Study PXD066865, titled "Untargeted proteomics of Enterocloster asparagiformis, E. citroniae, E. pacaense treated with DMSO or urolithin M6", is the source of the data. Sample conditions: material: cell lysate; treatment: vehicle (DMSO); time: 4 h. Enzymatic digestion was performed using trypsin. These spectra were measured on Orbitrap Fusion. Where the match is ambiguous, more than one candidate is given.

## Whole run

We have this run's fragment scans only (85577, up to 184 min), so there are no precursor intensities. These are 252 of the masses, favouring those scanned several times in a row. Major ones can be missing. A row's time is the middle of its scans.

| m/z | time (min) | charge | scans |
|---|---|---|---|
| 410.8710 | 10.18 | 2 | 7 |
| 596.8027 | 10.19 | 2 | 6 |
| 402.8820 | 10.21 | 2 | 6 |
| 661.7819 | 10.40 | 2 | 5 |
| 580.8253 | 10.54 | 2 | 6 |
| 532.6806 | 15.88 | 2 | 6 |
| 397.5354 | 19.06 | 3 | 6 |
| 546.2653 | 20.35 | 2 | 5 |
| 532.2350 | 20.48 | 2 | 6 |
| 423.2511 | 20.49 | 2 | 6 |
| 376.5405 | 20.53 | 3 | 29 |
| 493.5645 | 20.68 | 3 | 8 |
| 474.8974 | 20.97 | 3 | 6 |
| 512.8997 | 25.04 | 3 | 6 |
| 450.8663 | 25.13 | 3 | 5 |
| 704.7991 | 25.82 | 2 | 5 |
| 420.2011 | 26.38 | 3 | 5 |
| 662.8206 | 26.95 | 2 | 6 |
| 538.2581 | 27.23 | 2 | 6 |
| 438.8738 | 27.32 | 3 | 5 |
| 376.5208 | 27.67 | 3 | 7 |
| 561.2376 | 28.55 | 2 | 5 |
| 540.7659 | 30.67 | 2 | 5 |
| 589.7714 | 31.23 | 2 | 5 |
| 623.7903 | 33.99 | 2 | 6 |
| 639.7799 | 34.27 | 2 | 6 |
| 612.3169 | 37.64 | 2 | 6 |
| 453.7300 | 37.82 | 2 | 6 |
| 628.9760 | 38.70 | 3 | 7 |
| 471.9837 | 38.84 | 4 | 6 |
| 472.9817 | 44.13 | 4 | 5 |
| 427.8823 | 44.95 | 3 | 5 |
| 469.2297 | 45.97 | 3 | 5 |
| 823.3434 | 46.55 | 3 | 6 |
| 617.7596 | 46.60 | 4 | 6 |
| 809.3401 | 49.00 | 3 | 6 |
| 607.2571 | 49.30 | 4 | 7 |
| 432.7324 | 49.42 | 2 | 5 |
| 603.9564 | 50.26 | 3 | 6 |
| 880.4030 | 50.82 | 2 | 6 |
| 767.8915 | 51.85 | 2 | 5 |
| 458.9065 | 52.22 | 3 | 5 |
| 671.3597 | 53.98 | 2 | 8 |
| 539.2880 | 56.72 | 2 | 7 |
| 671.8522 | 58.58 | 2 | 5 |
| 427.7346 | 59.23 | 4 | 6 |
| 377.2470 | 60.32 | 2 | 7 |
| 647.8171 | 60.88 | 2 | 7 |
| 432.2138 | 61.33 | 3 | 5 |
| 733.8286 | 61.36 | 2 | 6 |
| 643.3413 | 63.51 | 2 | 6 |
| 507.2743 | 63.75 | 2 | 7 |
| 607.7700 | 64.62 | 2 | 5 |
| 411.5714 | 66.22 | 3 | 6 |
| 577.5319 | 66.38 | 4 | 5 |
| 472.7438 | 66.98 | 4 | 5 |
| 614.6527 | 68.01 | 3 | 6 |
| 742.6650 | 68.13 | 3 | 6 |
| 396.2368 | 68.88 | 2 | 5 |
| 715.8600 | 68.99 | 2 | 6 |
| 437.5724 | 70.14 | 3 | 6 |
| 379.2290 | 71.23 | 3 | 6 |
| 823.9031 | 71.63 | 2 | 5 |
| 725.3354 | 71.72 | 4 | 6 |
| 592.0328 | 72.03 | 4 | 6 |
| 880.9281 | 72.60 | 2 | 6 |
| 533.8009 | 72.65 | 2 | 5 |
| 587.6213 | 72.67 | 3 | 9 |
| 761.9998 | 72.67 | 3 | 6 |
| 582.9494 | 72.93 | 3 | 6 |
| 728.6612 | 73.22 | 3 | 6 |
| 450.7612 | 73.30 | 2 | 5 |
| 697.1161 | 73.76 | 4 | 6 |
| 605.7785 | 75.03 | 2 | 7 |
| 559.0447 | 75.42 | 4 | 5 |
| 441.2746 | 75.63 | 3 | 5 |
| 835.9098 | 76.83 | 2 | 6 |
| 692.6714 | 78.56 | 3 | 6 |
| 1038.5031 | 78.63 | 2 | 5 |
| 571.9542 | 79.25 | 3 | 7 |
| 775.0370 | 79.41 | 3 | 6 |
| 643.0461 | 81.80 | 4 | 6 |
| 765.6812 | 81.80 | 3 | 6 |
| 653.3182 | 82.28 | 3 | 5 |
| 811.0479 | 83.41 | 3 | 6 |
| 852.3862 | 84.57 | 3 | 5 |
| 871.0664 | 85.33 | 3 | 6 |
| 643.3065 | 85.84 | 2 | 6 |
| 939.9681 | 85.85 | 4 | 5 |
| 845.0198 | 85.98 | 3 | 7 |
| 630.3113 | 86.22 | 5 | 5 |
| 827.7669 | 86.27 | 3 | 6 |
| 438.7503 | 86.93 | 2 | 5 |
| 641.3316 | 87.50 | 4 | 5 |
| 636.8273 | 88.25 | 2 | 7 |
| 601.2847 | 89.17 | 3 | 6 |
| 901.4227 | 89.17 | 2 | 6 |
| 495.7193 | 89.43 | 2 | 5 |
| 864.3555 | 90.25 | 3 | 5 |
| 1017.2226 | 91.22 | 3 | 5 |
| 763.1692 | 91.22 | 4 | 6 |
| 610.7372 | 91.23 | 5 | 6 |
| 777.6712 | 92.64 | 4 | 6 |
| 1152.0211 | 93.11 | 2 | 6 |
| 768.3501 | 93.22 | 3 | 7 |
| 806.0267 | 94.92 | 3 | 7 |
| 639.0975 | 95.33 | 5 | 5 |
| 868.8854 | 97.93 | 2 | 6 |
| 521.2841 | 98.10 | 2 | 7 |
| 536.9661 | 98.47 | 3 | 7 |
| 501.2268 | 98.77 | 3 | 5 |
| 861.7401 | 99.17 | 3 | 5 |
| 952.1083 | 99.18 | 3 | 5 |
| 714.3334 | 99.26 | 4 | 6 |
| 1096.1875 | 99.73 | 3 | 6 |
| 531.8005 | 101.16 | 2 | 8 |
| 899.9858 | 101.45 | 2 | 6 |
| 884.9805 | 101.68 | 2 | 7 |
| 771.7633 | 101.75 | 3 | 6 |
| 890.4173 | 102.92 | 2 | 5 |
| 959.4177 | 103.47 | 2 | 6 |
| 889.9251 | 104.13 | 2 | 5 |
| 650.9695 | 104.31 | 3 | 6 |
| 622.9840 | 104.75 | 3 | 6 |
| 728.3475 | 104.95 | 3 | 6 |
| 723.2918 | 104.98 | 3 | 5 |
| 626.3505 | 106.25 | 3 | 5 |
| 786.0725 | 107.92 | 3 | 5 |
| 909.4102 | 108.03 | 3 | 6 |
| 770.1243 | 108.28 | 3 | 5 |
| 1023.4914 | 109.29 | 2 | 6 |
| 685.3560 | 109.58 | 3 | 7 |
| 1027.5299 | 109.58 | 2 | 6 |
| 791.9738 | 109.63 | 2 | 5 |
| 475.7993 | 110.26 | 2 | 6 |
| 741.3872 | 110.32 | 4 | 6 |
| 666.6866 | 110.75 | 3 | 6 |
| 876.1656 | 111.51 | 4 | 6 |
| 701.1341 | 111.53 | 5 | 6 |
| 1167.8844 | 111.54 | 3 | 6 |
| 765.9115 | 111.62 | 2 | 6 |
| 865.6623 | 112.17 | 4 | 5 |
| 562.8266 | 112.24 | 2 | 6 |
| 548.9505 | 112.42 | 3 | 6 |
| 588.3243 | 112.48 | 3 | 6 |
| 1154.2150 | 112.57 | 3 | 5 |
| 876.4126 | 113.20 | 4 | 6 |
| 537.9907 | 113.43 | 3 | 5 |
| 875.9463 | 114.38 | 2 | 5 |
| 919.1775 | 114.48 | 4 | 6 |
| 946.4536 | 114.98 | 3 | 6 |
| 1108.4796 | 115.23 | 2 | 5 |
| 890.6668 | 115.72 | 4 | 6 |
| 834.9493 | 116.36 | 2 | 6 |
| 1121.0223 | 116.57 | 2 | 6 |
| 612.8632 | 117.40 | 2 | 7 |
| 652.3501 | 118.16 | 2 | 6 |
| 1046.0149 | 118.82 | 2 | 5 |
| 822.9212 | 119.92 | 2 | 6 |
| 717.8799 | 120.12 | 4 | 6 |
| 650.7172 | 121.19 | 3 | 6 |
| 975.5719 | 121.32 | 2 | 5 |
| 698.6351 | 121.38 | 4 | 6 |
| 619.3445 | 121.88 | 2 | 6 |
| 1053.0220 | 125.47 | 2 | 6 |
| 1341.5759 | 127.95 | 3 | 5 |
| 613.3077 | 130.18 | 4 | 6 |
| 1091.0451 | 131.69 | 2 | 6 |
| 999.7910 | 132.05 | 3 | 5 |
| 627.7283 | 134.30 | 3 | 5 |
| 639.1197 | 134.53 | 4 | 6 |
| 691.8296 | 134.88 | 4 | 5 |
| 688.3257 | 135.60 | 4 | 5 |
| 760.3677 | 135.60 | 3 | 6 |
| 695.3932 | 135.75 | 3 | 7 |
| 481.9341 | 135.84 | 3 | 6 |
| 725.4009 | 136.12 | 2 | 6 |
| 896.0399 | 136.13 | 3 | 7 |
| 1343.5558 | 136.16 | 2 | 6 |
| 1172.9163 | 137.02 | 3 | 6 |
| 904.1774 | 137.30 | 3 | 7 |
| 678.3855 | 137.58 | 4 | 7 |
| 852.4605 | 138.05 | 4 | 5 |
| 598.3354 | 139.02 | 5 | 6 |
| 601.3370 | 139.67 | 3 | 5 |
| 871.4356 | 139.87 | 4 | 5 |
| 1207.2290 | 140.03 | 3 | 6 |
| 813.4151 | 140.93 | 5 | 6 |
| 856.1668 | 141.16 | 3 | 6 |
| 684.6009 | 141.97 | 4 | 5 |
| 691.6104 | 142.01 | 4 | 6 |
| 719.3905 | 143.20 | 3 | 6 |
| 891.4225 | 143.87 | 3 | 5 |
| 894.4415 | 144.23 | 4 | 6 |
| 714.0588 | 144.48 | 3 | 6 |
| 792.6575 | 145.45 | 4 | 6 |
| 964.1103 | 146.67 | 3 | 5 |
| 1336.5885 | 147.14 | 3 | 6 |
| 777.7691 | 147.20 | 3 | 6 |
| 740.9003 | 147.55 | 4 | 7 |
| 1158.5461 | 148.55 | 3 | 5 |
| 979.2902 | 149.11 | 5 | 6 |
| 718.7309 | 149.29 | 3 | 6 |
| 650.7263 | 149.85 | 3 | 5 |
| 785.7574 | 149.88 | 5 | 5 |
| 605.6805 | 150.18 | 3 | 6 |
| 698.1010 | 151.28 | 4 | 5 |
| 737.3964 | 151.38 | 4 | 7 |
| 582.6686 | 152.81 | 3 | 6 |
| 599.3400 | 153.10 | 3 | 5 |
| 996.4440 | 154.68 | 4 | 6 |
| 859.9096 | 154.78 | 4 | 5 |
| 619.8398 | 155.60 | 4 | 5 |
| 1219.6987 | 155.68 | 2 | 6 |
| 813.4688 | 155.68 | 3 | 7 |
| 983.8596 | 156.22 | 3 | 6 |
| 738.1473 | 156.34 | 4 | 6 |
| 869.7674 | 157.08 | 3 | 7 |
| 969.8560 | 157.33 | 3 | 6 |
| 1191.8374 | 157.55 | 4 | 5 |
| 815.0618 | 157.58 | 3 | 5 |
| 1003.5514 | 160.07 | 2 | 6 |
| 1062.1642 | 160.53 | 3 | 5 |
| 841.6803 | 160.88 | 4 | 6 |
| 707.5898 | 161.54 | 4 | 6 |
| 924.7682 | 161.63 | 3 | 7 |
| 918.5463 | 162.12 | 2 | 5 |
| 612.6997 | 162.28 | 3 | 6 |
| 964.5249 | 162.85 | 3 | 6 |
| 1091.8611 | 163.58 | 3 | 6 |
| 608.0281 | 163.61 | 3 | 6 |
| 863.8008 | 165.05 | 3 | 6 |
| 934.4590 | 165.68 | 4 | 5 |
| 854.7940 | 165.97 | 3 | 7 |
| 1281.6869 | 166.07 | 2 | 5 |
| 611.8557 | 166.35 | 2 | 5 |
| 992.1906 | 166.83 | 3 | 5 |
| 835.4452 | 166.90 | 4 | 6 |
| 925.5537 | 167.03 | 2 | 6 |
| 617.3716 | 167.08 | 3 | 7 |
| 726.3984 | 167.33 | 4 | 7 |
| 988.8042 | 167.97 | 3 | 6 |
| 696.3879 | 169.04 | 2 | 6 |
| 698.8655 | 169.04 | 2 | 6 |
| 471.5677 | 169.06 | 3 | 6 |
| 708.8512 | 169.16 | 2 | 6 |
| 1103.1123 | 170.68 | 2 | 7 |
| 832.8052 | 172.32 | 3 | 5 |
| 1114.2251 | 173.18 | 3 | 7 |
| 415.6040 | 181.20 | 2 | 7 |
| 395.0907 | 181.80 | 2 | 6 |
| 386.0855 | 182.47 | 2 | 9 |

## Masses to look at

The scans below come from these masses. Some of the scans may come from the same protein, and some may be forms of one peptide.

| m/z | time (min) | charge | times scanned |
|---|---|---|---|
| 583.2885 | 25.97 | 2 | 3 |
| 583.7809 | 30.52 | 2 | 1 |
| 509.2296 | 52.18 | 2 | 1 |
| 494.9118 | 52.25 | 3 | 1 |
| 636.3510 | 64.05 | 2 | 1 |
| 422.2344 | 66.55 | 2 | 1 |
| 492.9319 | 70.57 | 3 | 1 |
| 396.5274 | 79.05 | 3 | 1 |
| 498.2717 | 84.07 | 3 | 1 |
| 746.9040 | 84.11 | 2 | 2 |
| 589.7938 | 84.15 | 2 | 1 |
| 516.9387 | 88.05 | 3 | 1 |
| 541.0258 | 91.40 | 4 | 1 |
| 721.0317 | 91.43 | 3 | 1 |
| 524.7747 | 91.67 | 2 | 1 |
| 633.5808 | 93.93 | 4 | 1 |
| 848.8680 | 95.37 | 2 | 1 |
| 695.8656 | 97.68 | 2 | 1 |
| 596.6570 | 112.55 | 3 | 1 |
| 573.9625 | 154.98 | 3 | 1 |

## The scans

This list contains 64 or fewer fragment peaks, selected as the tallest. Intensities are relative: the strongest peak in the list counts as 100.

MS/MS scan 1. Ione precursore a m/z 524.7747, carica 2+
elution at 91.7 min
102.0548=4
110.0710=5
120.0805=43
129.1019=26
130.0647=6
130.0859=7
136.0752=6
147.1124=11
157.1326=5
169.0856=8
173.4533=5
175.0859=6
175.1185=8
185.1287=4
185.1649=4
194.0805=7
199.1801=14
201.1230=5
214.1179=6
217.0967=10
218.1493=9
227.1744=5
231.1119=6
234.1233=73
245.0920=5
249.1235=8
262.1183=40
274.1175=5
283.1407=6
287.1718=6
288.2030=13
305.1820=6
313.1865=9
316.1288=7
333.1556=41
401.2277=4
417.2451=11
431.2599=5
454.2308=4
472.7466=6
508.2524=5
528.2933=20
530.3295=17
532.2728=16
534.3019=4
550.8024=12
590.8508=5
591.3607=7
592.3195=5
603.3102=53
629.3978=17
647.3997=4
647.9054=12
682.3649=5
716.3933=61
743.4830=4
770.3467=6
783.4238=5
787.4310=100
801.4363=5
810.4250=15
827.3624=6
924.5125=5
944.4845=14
Annotation: E immonium 102.0548, F immonium 120.0805, int(AL-CO) 157.1326, y1 175.1185, int(AL) 185.1287, a2 234.1233, b2-NH3 245.0920, b2 262.1183, y2 288.2030, b3-NH3 316.1288, b3 333.1556, y3 417.2451, y4 532.2728, y5 603.3102, y6 716.3933, y7 787.4310
Candidate: NFALADEIR
Assignment confidence: confident

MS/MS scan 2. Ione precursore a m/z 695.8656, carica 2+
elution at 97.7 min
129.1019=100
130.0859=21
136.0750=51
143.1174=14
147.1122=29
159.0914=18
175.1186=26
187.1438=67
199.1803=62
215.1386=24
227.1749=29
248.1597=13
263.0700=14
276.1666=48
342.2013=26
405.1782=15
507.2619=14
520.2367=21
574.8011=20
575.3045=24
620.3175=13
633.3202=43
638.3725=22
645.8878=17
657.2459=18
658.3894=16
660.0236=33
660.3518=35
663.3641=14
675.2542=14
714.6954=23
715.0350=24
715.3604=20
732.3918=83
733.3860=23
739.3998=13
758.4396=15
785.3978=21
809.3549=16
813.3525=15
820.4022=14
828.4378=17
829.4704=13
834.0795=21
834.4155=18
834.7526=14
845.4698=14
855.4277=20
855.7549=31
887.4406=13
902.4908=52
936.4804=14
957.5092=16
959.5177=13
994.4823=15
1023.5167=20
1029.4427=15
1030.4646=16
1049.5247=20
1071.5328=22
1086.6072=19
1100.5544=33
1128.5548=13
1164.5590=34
Annotation: y1 175.1186, a2 199.1803, b2 227.1749, y2 276.1666, b3 342.2013, y4 520.2367, y5 633.3202, y6-NH3 715.3604, y6 732.3918, y7-NH3 828.4378, y7 845.4698, y8 902.4908, y9 1049.5247, y10-CH4SO 1100.5544, y10 1164.5590
Candidate: LLDM[+15.9949]GIVLEDTR
Assignment confidence: confident

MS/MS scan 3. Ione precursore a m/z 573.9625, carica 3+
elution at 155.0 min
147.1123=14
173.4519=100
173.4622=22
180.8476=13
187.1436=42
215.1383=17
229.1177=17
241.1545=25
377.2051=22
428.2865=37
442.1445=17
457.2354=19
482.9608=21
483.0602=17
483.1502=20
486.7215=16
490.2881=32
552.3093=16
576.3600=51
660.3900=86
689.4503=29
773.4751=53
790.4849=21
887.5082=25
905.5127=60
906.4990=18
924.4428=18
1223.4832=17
Annotation: y1 147.1123, a2 187.1436, b2 215.1383, y3 377.2051, y4 490.2881, y6 660.3900, y7 773.4751
Candidate: TIEDLC[+58.0055]DVLGIITEK
Assignment confidence: fairly confident

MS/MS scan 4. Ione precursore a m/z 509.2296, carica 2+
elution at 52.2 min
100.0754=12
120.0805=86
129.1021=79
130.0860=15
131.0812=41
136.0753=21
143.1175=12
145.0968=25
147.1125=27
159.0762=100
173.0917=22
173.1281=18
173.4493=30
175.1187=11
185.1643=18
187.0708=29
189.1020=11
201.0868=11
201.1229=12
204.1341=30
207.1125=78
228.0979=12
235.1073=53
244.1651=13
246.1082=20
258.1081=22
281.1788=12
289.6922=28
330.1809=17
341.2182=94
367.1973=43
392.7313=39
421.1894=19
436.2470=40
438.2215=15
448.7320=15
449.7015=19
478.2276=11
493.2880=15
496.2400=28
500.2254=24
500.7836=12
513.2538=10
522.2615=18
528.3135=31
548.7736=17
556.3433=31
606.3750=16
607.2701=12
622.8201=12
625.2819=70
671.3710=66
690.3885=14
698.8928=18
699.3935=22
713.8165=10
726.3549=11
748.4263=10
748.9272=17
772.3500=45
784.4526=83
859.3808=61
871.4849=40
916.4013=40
Annotation: F immonium 120.0805, y1-H2O 129.1021, y1-NH3 130.0860, a2 131.0812, Y immonium 136.0753, y1 147.1125, b2 159.0762, y2 204.1341, b3-H2O 228.0979, b3 246.1082, y3 367.1973, y7-H2O++ 421.1894, y8-H2O++ 449.7015, y4-H2O 478.2276, y4 496.2400, precursor-H2O++ 500.2254, y5-H2O 607.2701, y5 625.2819, y6 772.3500, y7 859.3808, y8 916.4013
Candidate: TGSFEEYGK
Assignment confidence: confident
Likely interfering peptide: FSLDSKPPK, 2+, precursor 509.78. Ions: b2 235.1073, y2 244.1651, y3 341.2182, y5 556.3433, y6 671.3710, y7 784.4526, y8 871.4849

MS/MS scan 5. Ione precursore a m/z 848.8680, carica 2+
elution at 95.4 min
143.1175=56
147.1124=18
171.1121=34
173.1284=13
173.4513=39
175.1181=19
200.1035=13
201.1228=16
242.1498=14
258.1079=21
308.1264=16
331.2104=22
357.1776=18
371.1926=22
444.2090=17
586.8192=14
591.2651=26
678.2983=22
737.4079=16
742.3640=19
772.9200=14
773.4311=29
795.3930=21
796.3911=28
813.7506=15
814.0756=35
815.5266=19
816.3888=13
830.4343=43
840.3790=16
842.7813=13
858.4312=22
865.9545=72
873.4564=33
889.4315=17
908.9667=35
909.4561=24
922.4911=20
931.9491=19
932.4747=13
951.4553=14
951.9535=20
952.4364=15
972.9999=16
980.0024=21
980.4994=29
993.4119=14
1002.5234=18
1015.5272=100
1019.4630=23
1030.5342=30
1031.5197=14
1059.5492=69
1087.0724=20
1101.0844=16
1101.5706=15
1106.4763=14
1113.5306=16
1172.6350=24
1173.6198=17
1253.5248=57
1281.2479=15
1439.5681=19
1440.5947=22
Annotation: y1 147.1124, y2 308.1264, b4 444.2090, y4 591.2651, y5 678.2983, y7 993.4119, b9 1106.4763, y9 1253.5248
Candidate: KEGEPYWESPWC[+58.0055]K
Assignment confidence: fairly confident

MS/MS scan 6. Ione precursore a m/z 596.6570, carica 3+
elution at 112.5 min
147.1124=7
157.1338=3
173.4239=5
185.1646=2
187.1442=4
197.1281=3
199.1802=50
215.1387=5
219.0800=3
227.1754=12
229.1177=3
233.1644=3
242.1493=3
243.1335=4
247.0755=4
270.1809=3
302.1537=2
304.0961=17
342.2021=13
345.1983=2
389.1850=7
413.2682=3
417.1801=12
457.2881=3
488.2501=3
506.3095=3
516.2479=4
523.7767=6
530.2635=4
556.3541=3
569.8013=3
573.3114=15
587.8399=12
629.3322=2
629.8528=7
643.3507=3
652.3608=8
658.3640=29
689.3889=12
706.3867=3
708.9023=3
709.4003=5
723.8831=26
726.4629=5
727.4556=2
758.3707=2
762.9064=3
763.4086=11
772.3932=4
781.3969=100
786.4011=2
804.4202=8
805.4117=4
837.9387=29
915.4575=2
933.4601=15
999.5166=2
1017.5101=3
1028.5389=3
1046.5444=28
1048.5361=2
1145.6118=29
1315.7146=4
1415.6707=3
Annotation: y1 147.1124, a2 199.1802, int(LE-CO) 215.1387, int(DM-CO) 219.0800, b2 227.1754, int(LD) 229.1177, int(LE) 243.1335, int(DM) 247.0755, int(GIV) 270.1809, int(MGI) 302.1537, int(DMG) 304.0961, b3 342.2021, y6++ 345.1983, int(LDMG) 417.1801, y9++ 523.7767, b5 530.2635, y10++ 573.3114, y11++ 629.8528, b6 643.3507, y12++ 658.3640, y6 689.3889, y13++ 723.8831, y14-H2O++ 772.3932, y14++ 781.3969, y7 804.4202, y15++ 837.9387, y8-H2O 915.4575, y8 933.4601, y9-H2O 1028.5389, y9 1046.5444, y10 1145.6118, y12 1315.7146
Candidate: LLDMGIVLEDTREGVK
Assignment confidence: confident

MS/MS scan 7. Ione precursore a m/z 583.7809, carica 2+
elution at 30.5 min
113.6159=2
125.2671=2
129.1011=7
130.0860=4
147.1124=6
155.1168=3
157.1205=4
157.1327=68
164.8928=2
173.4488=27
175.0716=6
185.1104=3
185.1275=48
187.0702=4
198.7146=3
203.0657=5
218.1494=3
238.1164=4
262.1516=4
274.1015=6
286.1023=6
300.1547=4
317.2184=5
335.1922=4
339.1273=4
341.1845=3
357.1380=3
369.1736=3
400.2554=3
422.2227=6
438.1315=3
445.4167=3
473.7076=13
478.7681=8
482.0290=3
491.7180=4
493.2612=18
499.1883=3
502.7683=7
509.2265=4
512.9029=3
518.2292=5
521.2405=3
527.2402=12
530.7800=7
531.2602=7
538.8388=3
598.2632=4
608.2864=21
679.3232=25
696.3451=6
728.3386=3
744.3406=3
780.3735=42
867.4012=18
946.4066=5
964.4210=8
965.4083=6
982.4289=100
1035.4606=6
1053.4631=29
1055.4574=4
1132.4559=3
Annotation: y1-H2O 129.1011, y1-NH3 130.0860, y1 147.1124, a2 157.1327, int(SS) 175.0716, b2 185.1275, int(AN[+0.9840]) 187.0702, int(N[+0.9840]S) 203.0657, int(AN[+0.9840]S) 274.1015, b3 300.1547, y3 335.1922, b4-H2O 369.1736, y4 422.2227, y10++ 491.7180, y5 493.2612, y11-H2O++ 518.2292, y11++ 527.2402, y6 608.2864, y7 679.3232, y8 780.3735, y9 867.4012, y10-H2O 964.4210, y10-NH3 965.4083, y10 982.4289, y11-H2O 1035.4606, y11 1053.4631
Candidate: LAN[+0.9840]STADASSTK
Assignment confidence: confident

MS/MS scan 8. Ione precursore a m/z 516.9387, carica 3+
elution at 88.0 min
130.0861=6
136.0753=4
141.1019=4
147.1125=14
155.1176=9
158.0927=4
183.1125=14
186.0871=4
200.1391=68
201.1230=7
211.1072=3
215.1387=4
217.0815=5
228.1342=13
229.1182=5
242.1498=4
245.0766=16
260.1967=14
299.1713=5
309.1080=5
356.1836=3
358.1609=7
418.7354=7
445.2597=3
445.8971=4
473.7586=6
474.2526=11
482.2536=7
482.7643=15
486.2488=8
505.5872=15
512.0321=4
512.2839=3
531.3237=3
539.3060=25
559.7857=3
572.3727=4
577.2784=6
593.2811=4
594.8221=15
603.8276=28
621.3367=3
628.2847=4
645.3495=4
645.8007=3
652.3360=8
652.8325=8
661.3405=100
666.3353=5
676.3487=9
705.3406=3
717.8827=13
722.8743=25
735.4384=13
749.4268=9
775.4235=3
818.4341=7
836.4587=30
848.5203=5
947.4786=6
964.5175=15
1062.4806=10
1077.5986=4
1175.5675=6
Annotation: y1-NH3 130.0861, y1 147.1125, a2 200.1391, int(LD-CO) 201.1230, b2-NH3 211.1072, int(DE-CO) 217.0815, b2 228.1342, int(LD) 229.1182, int(LQ) 242.1498, int(DE) 245.0766, y2 260.1967, int(LDE) 358.1609, y7++ 418.7354, y8-H2O++ 473.7586, y8-NH3++ 474.2526, y8++ 482.7643, y9++ 539.3060, y10-H2O++ 594.8221, y10++ 603.8276, y11-H2O++ 652.3360, y11-NH3++ 652.8325, y11++ 661.3405, y12++ 717.8827, y6 749.4268, y7 836.4587, y8 964.5175, y9 1077.5986
Candidate: NLDELQSGFREIK
Assignment confidence: fairly confident

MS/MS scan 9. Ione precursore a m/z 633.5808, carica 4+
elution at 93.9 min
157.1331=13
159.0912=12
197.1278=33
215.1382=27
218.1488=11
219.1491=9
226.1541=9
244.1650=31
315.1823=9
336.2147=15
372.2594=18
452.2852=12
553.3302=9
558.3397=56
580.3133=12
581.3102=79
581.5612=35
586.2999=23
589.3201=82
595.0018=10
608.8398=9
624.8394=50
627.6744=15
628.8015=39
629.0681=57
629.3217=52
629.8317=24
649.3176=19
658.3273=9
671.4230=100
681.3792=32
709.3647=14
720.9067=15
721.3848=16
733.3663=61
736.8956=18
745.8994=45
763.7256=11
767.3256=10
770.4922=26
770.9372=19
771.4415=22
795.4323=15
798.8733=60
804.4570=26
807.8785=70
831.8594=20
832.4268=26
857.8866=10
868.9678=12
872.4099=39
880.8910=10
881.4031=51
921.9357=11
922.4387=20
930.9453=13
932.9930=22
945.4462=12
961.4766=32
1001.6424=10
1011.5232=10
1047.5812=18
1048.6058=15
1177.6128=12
Annotation: W immonium 159.0912, a2 215.1382, y2-H2O 226.1541, y2 244.1650, int(WK) 315.1823, y5++ 336.2147, y3 372.2594, b4-H2O 452.2852, b5-H2O 553.3302, y4 558.3397, y10++ 608.8398, precursor-NH3++++ 629.3217, b12-H2O++ 649.3176, b12++ 658.3273, y5 671.4230, y20+++ 763.7256, y6 770.4922, b15-H2O++ 798.8733, b15++ 807.8785, b16-H2O++ 872.4099, b16++ 881.4031, b17-H2O++ 921.9357, b17-NH3++ 922.4387, b17++ 930.9453
Candidate: EIKVTGEEGKEDPSDFVLWKPK
Assignment confidence: fairly confident

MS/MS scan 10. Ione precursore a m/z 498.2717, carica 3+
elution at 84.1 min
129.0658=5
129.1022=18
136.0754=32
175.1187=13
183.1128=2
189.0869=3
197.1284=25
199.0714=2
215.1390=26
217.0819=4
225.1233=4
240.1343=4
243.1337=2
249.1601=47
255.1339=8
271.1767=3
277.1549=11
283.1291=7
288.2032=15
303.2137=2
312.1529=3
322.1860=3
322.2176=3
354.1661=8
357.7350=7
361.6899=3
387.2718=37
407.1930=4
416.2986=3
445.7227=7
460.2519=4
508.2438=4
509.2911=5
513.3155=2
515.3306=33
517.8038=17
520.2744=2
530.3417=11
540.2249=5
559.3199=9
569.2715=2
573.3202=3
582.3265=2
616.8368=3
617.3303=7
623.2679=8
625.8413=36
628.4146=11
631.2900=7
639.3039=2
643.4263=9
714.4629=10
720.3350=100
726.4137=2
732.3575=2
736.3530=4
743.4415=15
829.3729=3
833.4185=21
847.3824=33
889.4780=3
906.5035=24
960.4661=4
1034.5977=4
Annotation: Y immonium 136.0754, y1 175.1187, int(SE-CO) 189.0869, int(SE-H2O) 199.0714, a2 215.1390, int(SE) 217.0819, b2-H2O 225.1233, b2 243.1337, y2-NH3 271.1767, y2 288.2032, b3-H2O 312.1529, y3 387.2718, int(KYD) 407.1930, int(SEKY) 508.2438, y8-NH3++ 509.2911, y4 515.3306, y8++ 517.8038, int(KYDL) 520.2744, y9-H2O++ 573.3202, y9++ 582.3265, y10-H2O++ 616.8368, y10-NH3++ 617.3303, y10++ 625.8413, y5 628.4146, y6-NH3 726.4137, b6-H2O 732.3575, y6 743.4415, b7-H2O 847.3824, y7-NH3 889.4780, y7 906.5035, b8-H2O 960.4661, y8 1034.5977
Candidate: EISEKYDLQVLR
Assignment confidence: confident

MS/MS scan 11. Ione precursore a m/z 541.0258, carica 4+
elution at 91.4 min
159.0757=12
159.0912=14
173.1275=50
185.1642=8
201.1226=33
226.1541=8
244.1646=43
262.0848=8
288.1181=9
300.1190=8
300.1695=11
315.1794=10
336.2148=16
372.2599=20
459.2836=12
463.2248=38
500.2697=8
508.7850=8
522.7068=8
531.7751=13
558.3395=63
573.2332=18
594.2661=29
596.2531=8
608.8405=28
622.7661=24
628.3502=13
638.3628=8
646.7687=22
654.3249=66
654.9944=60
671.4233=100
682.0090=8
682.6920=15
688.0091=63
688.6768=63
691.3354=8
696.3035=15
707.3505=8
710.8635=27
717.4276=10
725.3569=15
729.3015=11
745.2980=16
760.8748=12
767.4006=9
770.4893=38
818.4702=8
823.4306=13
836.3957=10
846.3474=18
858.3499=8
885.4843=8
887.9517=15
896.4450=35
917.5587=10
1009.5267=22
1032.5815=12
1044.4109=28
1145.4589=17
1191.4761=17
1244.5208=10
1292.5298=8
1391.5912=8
Relative to scan 9, the neutral mass is about 370.22 Da lighter. Shared peaks include that scan's y2, y3, y4, y5, y5++, y6 and y10++. Moved by the same mass, divided by the ion's charge: scan 9's b15++ to 622.7661 (b12++ here), b16++ to 696.3035 (b13++ here).
Annotation: int(TG) 159.0757, W immonium 159.0912, a2 173.1275, b2 201.1226, y2-H2O 226.1541, y2 244.1646, int(TGE) 288.1181, int(DPS) 300.1190, int(LW) 300.1695, int(WK) 315.1794, y5++ 336.2148, y3 372.2599, y7++ 459.2836, y4 558.3395, y10++ 608.8405, b12++ 622.7661, y17+++ 654.3249, y5 671.4233, y18+++ 688.0091, b13++ 696.3035, y6 770.4893, y14++ 823.4306, y15++ 887.9517, y7 917.5587, y8 1032.5815, b12 1244.5208, b13 1391.5912
Candidate: VTGEEGKEDPSDFVLWKPK
Assignment confidence: confident

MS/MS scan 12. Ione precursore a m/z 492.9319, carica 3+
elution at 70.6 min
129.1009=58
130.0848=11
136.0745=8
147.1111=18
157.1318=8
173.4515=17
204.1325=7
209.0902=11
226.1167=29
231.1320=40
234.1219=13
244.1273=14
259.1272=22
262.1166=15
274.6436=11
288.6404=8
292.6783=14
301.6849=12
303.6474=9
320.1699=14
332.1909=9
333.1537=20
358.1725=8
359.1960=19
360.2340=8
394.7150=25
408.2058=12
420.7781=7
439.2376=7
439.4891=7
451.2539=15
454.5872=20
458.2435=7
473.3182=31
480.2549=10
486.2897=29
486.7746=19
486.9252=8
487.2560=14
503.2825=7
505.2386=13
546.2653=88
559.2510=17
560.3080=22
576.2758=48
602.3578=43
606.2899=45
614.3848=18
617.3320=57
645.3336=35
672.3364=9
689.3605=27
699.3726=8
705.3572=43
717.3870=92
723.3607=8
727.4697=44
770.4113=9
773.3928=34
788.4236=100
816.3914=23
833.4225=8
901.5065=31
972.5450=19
Annotation: y1-H2O 129.1009, y1-NH3 130.0848, y1 147.1111, y2 204.1325, b2-H2O 226.1167, int(NF-CO) 234.1219, b2 244.1273, int(NF) 262.1166, b5++ 288.6404, y5-H2O++ 292.6783, y5++ 301.6849, int(NFA) 333.1537, b3 358.1725, y6++ 359.1960, y3 360.2340, y7++ 394.7150, y8++ 451.2539, y12+++ 454.5872, y4 473.3182, y9++ 486.7746, precursor-H2O+++ 486.9252, precursor-NH3+++ 487.2560, b4 505.2386, b5-NH3 559.2510, y10++ 560.3080, b5 576.2758, y5 602.3578, y11++ 617.3320, b6-NH3 672.3364, b6 689.3605, y6-H2O 699.3726, y6 717.3870, y7-H2O 770.4113, y7 788.4236, y8 901.5065, y9 972.5450
Candidate: DKNFALADEIRGK
Assignment confidence: confident

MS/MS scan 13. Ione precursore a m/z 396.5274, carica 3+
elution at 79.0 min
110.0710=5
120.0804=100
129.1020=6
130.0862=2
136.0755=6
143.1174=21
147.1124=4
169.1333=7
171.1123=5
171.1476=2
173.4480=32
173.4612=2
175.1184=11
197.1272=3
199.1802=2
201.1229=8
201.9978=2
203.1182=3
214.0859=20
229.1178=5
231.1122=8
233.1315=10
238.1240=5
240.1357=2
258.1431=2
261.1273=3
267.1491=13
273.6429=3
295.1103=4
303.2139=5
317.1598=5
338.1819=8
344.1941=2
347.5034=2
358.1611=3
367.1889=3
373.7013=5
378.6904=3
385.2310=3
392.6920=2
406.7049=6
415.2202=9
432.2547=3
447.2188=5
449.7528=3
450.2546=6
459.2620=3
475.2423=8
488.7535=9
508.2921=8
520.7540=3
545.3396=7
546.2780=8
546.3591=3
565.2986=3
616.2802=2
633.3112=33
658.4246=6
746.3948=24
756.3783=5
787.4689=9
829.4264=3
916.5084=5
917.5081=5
Annotation: H immonium 110.0710, F immonium 120.0804, Y immonium 136.0755, y1 175.1184, int(LS) 201.1229, int(M[+15.9949]L-CO) 233.1315, y3++ 238.1240, int(M[+15.9949]L) 261.1273, a2 267.1491, y4++ 273.6429, int(FM[+15.9949]) 295.1103, y5++ 317.1598, y2 338.1819, y8+++ 347.5034, y6++ 373.7013, y7-CH4SO++ 415.2202, y7++ 447.2188, y3 475.2423, y8-CH4SO++ 488.7535, y8++ 520.7540, y4 546.2780, y5-NH3 616.2802, y5 633.3112, y6 746.3948, y7-CH4SO 829.4264
Candidate: FFM[+15.9949]LSAHYR
Assignment confidence: confident

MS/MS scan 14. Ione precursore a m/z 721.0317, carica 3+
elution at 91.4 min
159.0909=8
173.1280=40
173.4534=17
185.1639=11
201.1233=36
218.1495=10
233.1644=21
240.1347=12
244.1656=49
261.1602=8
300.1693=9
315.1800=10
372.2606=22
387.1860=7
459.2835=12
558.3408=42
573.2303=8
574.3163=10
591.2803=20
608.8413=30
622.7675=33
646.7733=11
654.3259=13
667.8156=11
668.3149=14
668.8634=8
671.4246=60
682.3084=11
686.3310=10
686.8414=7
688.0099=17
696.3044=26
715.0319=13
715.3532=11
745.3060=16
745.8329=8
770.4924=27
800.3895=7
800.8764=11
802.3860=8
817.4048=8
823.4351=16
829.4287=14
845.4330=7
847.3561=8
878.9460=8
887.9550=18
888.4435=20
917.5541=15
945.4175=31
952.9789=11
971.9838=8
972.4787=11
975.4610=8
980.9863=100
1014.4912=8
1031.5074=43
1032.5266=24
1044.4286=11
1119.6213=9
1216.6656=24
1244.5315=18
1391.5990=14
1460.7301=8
Same neutral mass as scan 11, at another charge and at about the same time. Recurring here: that scan's y6, y7, y7++, y10++, y14++, y15++, y17+++ and y18+++.
Annotation: W immonium 159.0909, a2 173.1280, b2 201.1233, b3-H2O 240.1347, y2 244.1656, int(LW) 300.1693, int(WK) 315.1800, y3 372.2606, b4 387.1860, y7++ 459.2835, y4 558.3408, y10++ 608.8413, b12++ 622.7675, y17+++ 654.3259, y5 671.4246, y18+++ 688.0099, b13++ 696.3044, precursor-H2O+++ 715.0319, precursor-NH3+++ 715.3532, b14++ 745.8329, y6 770.4924, b15++ 802.3860, y14++ 823.4351, y15-H2O++ 878.9460, y15++ 887.9550, y7 917.5541, b9 945.4175, y17-H2O++ 971.9838, y17-NH3++ 972.4787, y17++ 980.9863, y18++ 1031.5074, y9 1119.6213, y10 1216.6656, b12 1244.5315, b13 1391.5990, y12 1460.7301
Candidate: VTGEEGKEDPSDFVLWKPK
Assignment confidence: confident

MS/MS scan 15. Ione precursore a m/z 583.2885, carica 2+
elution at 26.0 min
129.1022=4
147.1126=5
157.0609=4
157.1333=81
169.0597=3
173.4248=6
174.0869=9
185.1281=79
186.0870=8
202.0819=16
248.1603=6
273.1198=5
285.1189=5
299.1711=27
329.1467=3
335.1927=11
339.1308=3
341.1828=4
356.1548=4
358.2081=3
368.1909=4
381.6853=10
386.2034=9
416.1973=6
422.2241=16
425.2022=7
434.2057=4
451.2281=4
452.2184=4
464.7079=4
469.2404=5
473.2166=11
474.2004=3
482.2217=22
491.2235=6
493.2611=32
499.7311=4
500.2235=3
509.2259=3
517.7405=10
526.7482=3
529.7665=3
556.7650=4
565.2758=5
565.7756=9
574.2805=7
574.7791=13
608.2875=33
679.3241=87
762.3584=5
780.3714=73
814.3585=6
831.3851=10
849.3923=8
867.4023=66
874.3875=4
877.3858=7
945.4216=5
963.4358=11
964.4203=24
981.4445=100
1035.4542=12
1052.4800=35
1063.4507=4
Relative to scan 7, the neutral mass is about 0.98 Da lighter. The peaks in common include scan 7's y1, y3, y4, y5, y6, y7, y8 and y9. Shifted by that mass, divided by the ion's charge: scan 7's b3 to 299.1711, y10 to 981.4445, y10++ to 491.2235, y11 to 1052.4800, y11++ to 526.7482.
Annotation: y1-H2O 129.1022, y1 147.1126, a2 157.1333, int(NS-CO) 174.0869, b2 185.1281, int(AN) 186.0870, int(NS) 202.0819, y2 248.1603, int(ANS) 273.1198, b3 299.1711, y3 335.1927, a4 358.2081, b4-H2O 368.1909, y8-H2O++ 381.6853, b4 386.2034, y4 422.2241, y9-H2O++ 425.2022, y9++ 434.2057, b5-H2O 469.2404, y10-H2O++ 482.2217, y10++ 491.2235, y5 493.2611, y11-H2O++ 517.7405, y11++ 526.7482, precursor-H2O++ 574.2805, precursor-NH3++ 574.7791, y6 608.2875, y7 679.3241, y8-H2O 762.3584, y8 780.3714, b9-NH3 814.3585, b9 831.3851, y9-H2O 849.3923, y9 867.4023, y10-H2O 963.4358, y10-NH3 964.4203, y10 981.4445, y11-NH3 1035.4542, y11 1052.4800
Candidate: LANSTADASSTK
Assignment confidence: confident

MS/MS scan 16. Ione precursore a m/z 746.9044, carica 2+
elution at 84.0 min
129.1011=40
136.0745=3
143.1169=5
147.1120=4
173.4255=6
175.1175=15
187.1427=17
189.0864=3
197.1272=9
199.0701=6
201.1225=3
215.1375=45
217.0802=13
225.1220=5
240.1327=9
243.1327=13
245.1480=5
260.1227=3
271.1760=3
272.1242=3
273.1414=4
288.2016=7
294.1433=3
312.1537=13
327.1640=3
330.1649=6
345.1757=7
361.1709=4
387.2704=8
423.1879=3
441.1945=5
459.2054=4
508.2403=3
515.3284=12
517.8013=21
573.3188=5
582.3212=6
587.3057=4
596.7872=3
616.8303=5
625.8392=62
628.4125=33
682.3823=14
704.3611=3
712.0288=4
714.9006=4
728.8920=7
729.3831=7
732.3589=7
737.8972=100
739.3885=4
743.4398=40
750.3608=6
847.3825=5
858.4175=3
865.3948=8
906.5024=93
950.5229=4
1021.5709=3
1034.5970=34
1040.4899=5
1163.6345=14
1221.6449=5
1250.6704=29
Same neutral mass as scan 10, at another charge and at about the same time. Shared peaks include scan 10's y4, y5, y6, y7, y8, y8++, y9++ and y10++.
Annotation: Y immonium 136.0745, y1 175.1175, int(SE-CO) 189.0864, int(SE-H2O) 199.0701, int(IS) 201.1225, a2 215.1375, int(SE) 217.0802, b2-H2O 225.1220, b2 243.1327, y2-NH3 271.1760, y2 288.2016, b3-H2O 312.1537, int(SEK-H2O) 327.1640, b3 330.1649, int(SEK) 345.1757, y3 387.2704, b4-H2O 441.1945, b4 459.2054, int(SEKY) 508.2403, y4 515.3284, y8++ 517.8013, y9-H2O++ 573.3188, y9++ 582.3212, b5 587.3057, y10-H2O++ 616.8303, y10++ 625.8392, y5 628.4125, y11++ 682.3823, b6-H2O 732.3589, precursor-H2O++ 737.8972, y6 743.4398, b6 750.3608, b7-H2O 847.3825, b7 865.3948, y7 906.5024, y8 1034.5970, y9 1163.6345, y10 1250.6704
Candidate: EISEKYDLQVLR
Assignment confidence: confident

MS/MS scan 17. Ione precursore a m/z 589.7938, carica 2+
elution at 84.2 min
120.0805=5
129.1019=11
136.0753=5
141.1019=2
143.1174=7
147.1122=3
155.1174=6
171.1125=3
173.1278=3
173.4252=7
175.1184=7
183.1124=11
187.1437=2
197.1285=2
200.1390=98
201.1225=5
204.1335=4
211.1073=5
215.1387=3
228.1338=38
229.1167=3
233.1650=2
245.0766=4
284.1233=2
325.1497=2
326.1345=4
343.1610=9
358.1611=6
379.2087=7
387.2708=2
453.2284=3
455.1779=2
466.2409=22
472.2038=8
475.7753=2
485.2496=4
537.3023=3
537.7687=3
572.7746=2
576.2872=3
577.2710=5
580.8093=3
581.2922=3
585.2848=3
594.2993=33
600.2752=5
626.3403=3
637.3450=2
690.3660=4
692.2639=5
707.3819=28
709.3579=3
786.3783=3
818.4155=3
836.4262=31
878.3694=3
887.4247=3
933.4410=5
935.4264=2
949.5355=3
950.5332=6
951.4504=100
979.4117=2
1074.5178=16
Compared with scan 8, this peptide measures about 370.22 Da lighter. The peaks in common include scan 8's b2. Moved by the same mass: scan 8's y6 to 379.2087 (y3 here), y7 to 466.2409 (y4 here), y8 to 594.2993 (y5 here), y9 to 707.3819 (y6 here).
Annotation: F immonium 120.0805, y1 175.1184, a2 200.1390, int(LD-CO) 201.1225, b2-NH3 211.1073, b2 228.1338, int(LD) 229.1167, int(DE) 245.0766, b3-H2O 325.1497, b3-NH3 326.1345, b3 343.1610, int(LDE) 358.1611, y3 379.2087, b4-NH3 455.1779, y4 466.2409, b4 472.2038, y5-H2O 576.2872, y5-NH3 577.2710, b5 585.2848, y5 594.2993, y6 707.3819, y7-H2O 818.4155, y7 836.4262, y8-H2O 933.4410, y8 951.4504
Candidate: NLDELQSGFR
Assignment confidence: confident

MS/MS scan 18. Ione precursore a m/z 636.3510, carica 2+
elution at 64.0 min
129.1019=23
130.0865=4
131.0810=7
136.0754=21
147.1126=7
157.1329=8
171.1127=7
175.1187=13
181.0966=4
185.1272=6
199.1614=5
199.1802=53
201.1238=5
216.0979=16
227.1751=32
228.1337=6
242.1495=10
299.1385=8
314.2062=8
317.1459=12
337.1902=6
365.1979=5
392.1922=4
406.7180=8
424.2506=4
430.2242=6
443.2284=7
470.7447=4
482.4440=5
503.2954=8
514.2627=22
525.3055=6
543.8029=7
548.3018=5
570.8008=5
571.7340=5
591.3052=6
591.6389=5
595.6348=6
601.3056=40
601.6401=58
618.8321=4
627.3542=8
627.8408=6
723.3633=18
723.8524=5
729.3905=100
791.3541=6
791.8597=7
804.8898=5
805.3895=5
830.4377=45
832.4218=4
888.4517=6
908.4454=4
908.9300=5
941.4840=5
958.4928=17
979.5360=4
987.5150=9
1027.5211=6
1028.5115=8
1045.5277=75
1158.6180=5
Annotation: y1 175.1187, a2 199.1802, int(LS) 201.1238, int(SQ) 216.0979, b2 227.1751, int(QL) 242.1495, b3 314.2062, int(SQT) 317.1459, y6++ 365.1979, y7-H2O++ 406.7180, b4-H2O 424.2506, y8-H2O++ 470.7447, y4 503.2954, y9-H2O++ 514.2627, b5-H2O 525.3055, y10-H2O++ 570.8008, precursor-H2O++ 627.3542, precursor-NH3++ 627.8408, y6 729.3905, y7 830.4377, y8 958.4928, y9-H2O 1027.5211, y9-NH3 1028.5115, y9 1045.5277, y10 1158.6180
Candidate: ILSQTPEQLSR
Assignment confidence: confident

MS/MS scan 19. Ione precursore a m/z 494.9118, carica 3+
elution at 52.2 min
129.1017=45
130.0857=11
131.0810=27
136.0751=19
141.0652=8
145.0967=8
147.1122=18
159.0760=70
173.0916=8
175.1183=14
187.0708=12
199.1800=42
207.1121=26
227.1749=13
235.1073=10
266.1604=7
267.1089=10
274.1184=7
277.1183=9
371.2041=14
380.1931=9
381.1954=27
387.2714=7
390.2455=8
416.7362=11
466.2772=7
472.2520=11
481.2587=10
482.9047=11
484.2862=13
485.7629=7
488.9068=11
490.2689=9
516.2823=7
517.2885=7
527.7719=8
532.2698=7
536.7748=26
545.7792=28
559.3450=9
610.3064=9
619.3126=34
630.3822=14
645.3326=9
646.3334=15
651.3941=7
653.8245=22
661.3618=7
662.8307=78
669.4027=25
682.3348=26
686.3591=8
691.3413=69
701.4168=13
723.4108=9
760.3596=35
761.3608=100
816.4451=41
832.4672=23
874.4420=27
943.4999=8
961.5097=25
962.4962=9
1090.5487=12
Against scan 4, the neutral mass is about 465.27 Da heavier. The peaks in common include scan 4's b2 and y1. Shifted by that mass: that scan's y2 to 669.4027 (y6 here), y3 to 832.4672 (y7 here), y4 to 961.5097 (y8 here), y5 to 1090.5487 (y9 here).
Annotation: y1-H2O 129.1017, y1-NH3 130.0857, a2 131.0810, Y immonium 136.0751, b2-H2O 141.0652, y1 147.1122, b2 159.0760, int(SF-CO) 207.1121, int(SF) 235.1073, y2-H2O 266.1604, int(FE) 277.1183, y3 371.2041, y7++ 416.7362, y4-H2O 466.2772, y8-H2O++ 472.2520, y8++ 481.2587, y4 484.2862, precursor-H2O+++ 488.9068, y9-H2O++ 536.7748, y9++ 545.7792, y10-H2O++ 610.3064, y10++ 619.3126, y6-H2O 651.3941, y11-H2O++ 653.8245, y11++ 662.8307, y6 669.4027, y12-H2O++ 682.3348, y12++ 691.3413, y7 832.4672, y8-H2O 943.4999, y8 961.5097, y9 1090.5487
Candidate: TGSFEEYGKLSHK
Assignment confidence: confident
Likely interfering peptide: ATDAAVEAIK, 2+, precursor 494.77. Ions: b2 173.0916, y5 559.3450, y6 630.3822, y7 701.4168, y8 816.4451

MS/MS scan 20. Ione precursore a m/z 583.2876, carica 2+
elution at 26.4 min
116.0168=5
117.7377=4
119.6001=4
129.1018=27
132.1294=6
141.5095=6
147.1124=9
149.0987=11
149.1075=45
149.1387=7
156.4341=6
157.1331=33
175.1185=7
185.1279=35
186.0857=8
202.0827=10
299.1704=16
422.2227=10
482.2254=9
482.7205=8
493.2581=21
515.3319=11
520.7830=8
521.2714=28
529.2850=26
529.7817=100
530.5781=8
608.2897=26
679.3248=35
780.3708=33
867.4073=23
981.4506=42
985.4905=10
Same precursor as scan 15 and at about the same time. Recurring here: that scan's y1, y4, y5, y6, y7, y8, y9 and y10.
Annotation: y1-H2O 129.1018, y1 147.1124, a2 157.1331, b2 185.1279, int(AN) 186.0857, int(NS) 202.0827, b3 299.1704, y4 422.2227, y10-H2O++ 482.2254, y5 493.2581, y6 608.2897, y7 679.3248, y8 780.3708, y9 867.4073, y10 981.4506
Candidate: LANSTADASSTK
Assignment confidence: confident

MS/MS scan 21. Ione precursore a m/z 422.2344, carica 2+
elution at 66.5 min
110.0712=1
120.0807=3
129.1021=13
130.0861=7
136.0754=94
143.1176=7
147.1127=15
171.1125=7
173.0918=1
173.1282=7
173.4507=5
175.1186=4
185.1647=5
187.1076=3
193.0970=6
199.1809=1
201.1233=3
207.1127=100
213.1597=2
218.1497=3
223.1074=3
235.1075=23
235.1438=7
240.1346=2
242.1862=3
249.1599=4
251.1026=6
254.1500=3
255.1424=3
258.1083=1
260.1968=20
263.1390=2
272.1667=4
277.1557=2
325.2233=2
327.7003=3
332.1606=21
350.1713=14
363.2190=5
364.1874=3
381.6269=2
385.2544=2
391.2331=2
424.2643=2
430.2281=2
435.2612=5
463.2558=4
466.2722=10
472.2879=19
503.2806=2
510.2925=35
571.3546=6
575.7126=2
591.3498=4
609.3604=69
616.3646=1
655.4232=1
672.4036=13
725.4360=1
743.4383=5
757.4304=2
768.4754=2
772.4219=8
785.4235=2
Annotation: y1-H2O 129.1021, y1-NH3 130.0861, Y immonium 136.0754, y1 147.1127, int(VS) 187.1076, a2 207.1127, int(SY-CO) 223.1074, b2 235.1075, int(YV-CO) 235.1438, y2-H2O 242.1862, int(YL-CO) 249.1599, int(SY) 251.1026, y2 260.1968, int(YV) 263.1390, int(YL) 277.1557, int(YVS-H2O) 332.1606, int(YVS) 350.1713, int(SYL) 364.1874, int(VSYL) 463.2558, y4 510.2925, y5-H2O 591.3498, y5 609.3604, y6 772.4219
Candidate: AYVSYLK
Assignment confidence: confident

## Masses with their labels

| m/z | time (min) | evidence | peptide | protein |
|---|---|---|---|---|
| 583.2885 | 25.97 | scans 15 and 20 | LANSTADASSTK | cysS |
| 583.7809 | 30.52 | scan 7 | LAN[+0.9840]STADASSTK | cysS |
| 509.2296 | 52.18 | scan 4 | TGSFEEYGK | cysS |
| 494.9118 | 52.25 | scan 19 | TGSFEEYGKLSHK | cysS |
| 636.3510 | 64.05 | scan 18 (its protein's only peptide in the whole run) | ILSQTPEQLSR | ABC-2 type transport system permease protein (A0ABV2FRD7) (rests on one peptide) |
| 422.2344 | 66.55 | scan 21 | AYVSYLK | cysS |
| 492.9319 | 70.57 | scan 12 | DKNFALADEIRGK | cysS |
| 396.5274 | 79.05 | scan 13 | FFM[+15.9949]LSAHYR | cysS |
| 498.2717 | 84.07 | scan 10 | EISEKYDLQVLR | cysS |
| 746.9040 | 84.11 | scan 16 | EISEKYDLQVLR | cysS |
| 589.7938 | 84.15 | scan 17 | NLDELQSGFR | cysS |
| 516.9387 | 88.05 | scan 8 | NLDELQSGFREIK | cysS |
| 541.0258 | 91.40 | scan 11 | VTGEEGKEDPSDFVLWKPK | cysS |
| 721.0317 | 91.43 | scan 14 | VTGEEGKEDPSDFVLWKPK | cysS |
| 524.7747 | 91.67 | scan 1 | NFALADEIR | cysS |
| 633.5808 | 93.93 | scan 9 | EIKVTGEEGKEDPSDFVLWKPK | cysS |
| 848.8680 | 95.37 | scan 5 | KEGEPYWESPWC[+58.0055]K | cysS |
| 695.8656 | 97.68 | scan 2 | LLDM[+15.9949]GIVLEDTR | cysS |
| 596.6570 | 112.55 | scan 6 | LLDMGIVLEDTREGVK | cysS |
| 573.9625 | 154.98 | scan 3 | TIEDLC[+58.0055]DVLGIITEK | cysS |

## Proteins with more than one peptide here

- Scans 1, 2, 3, 4, 5, 6, 7, 8, 9, 10, 11, 12, 13, 14, 15, 16, 17, 19, 20 and 21: 16 peptides of Cysteine--tRNA ligase (cysS, A0ABV2G3A3, Enterocloster citroniae). These scans cover residues 145-202, 281-301, 381-399, 401-415 and 437-465 of its 469 residues.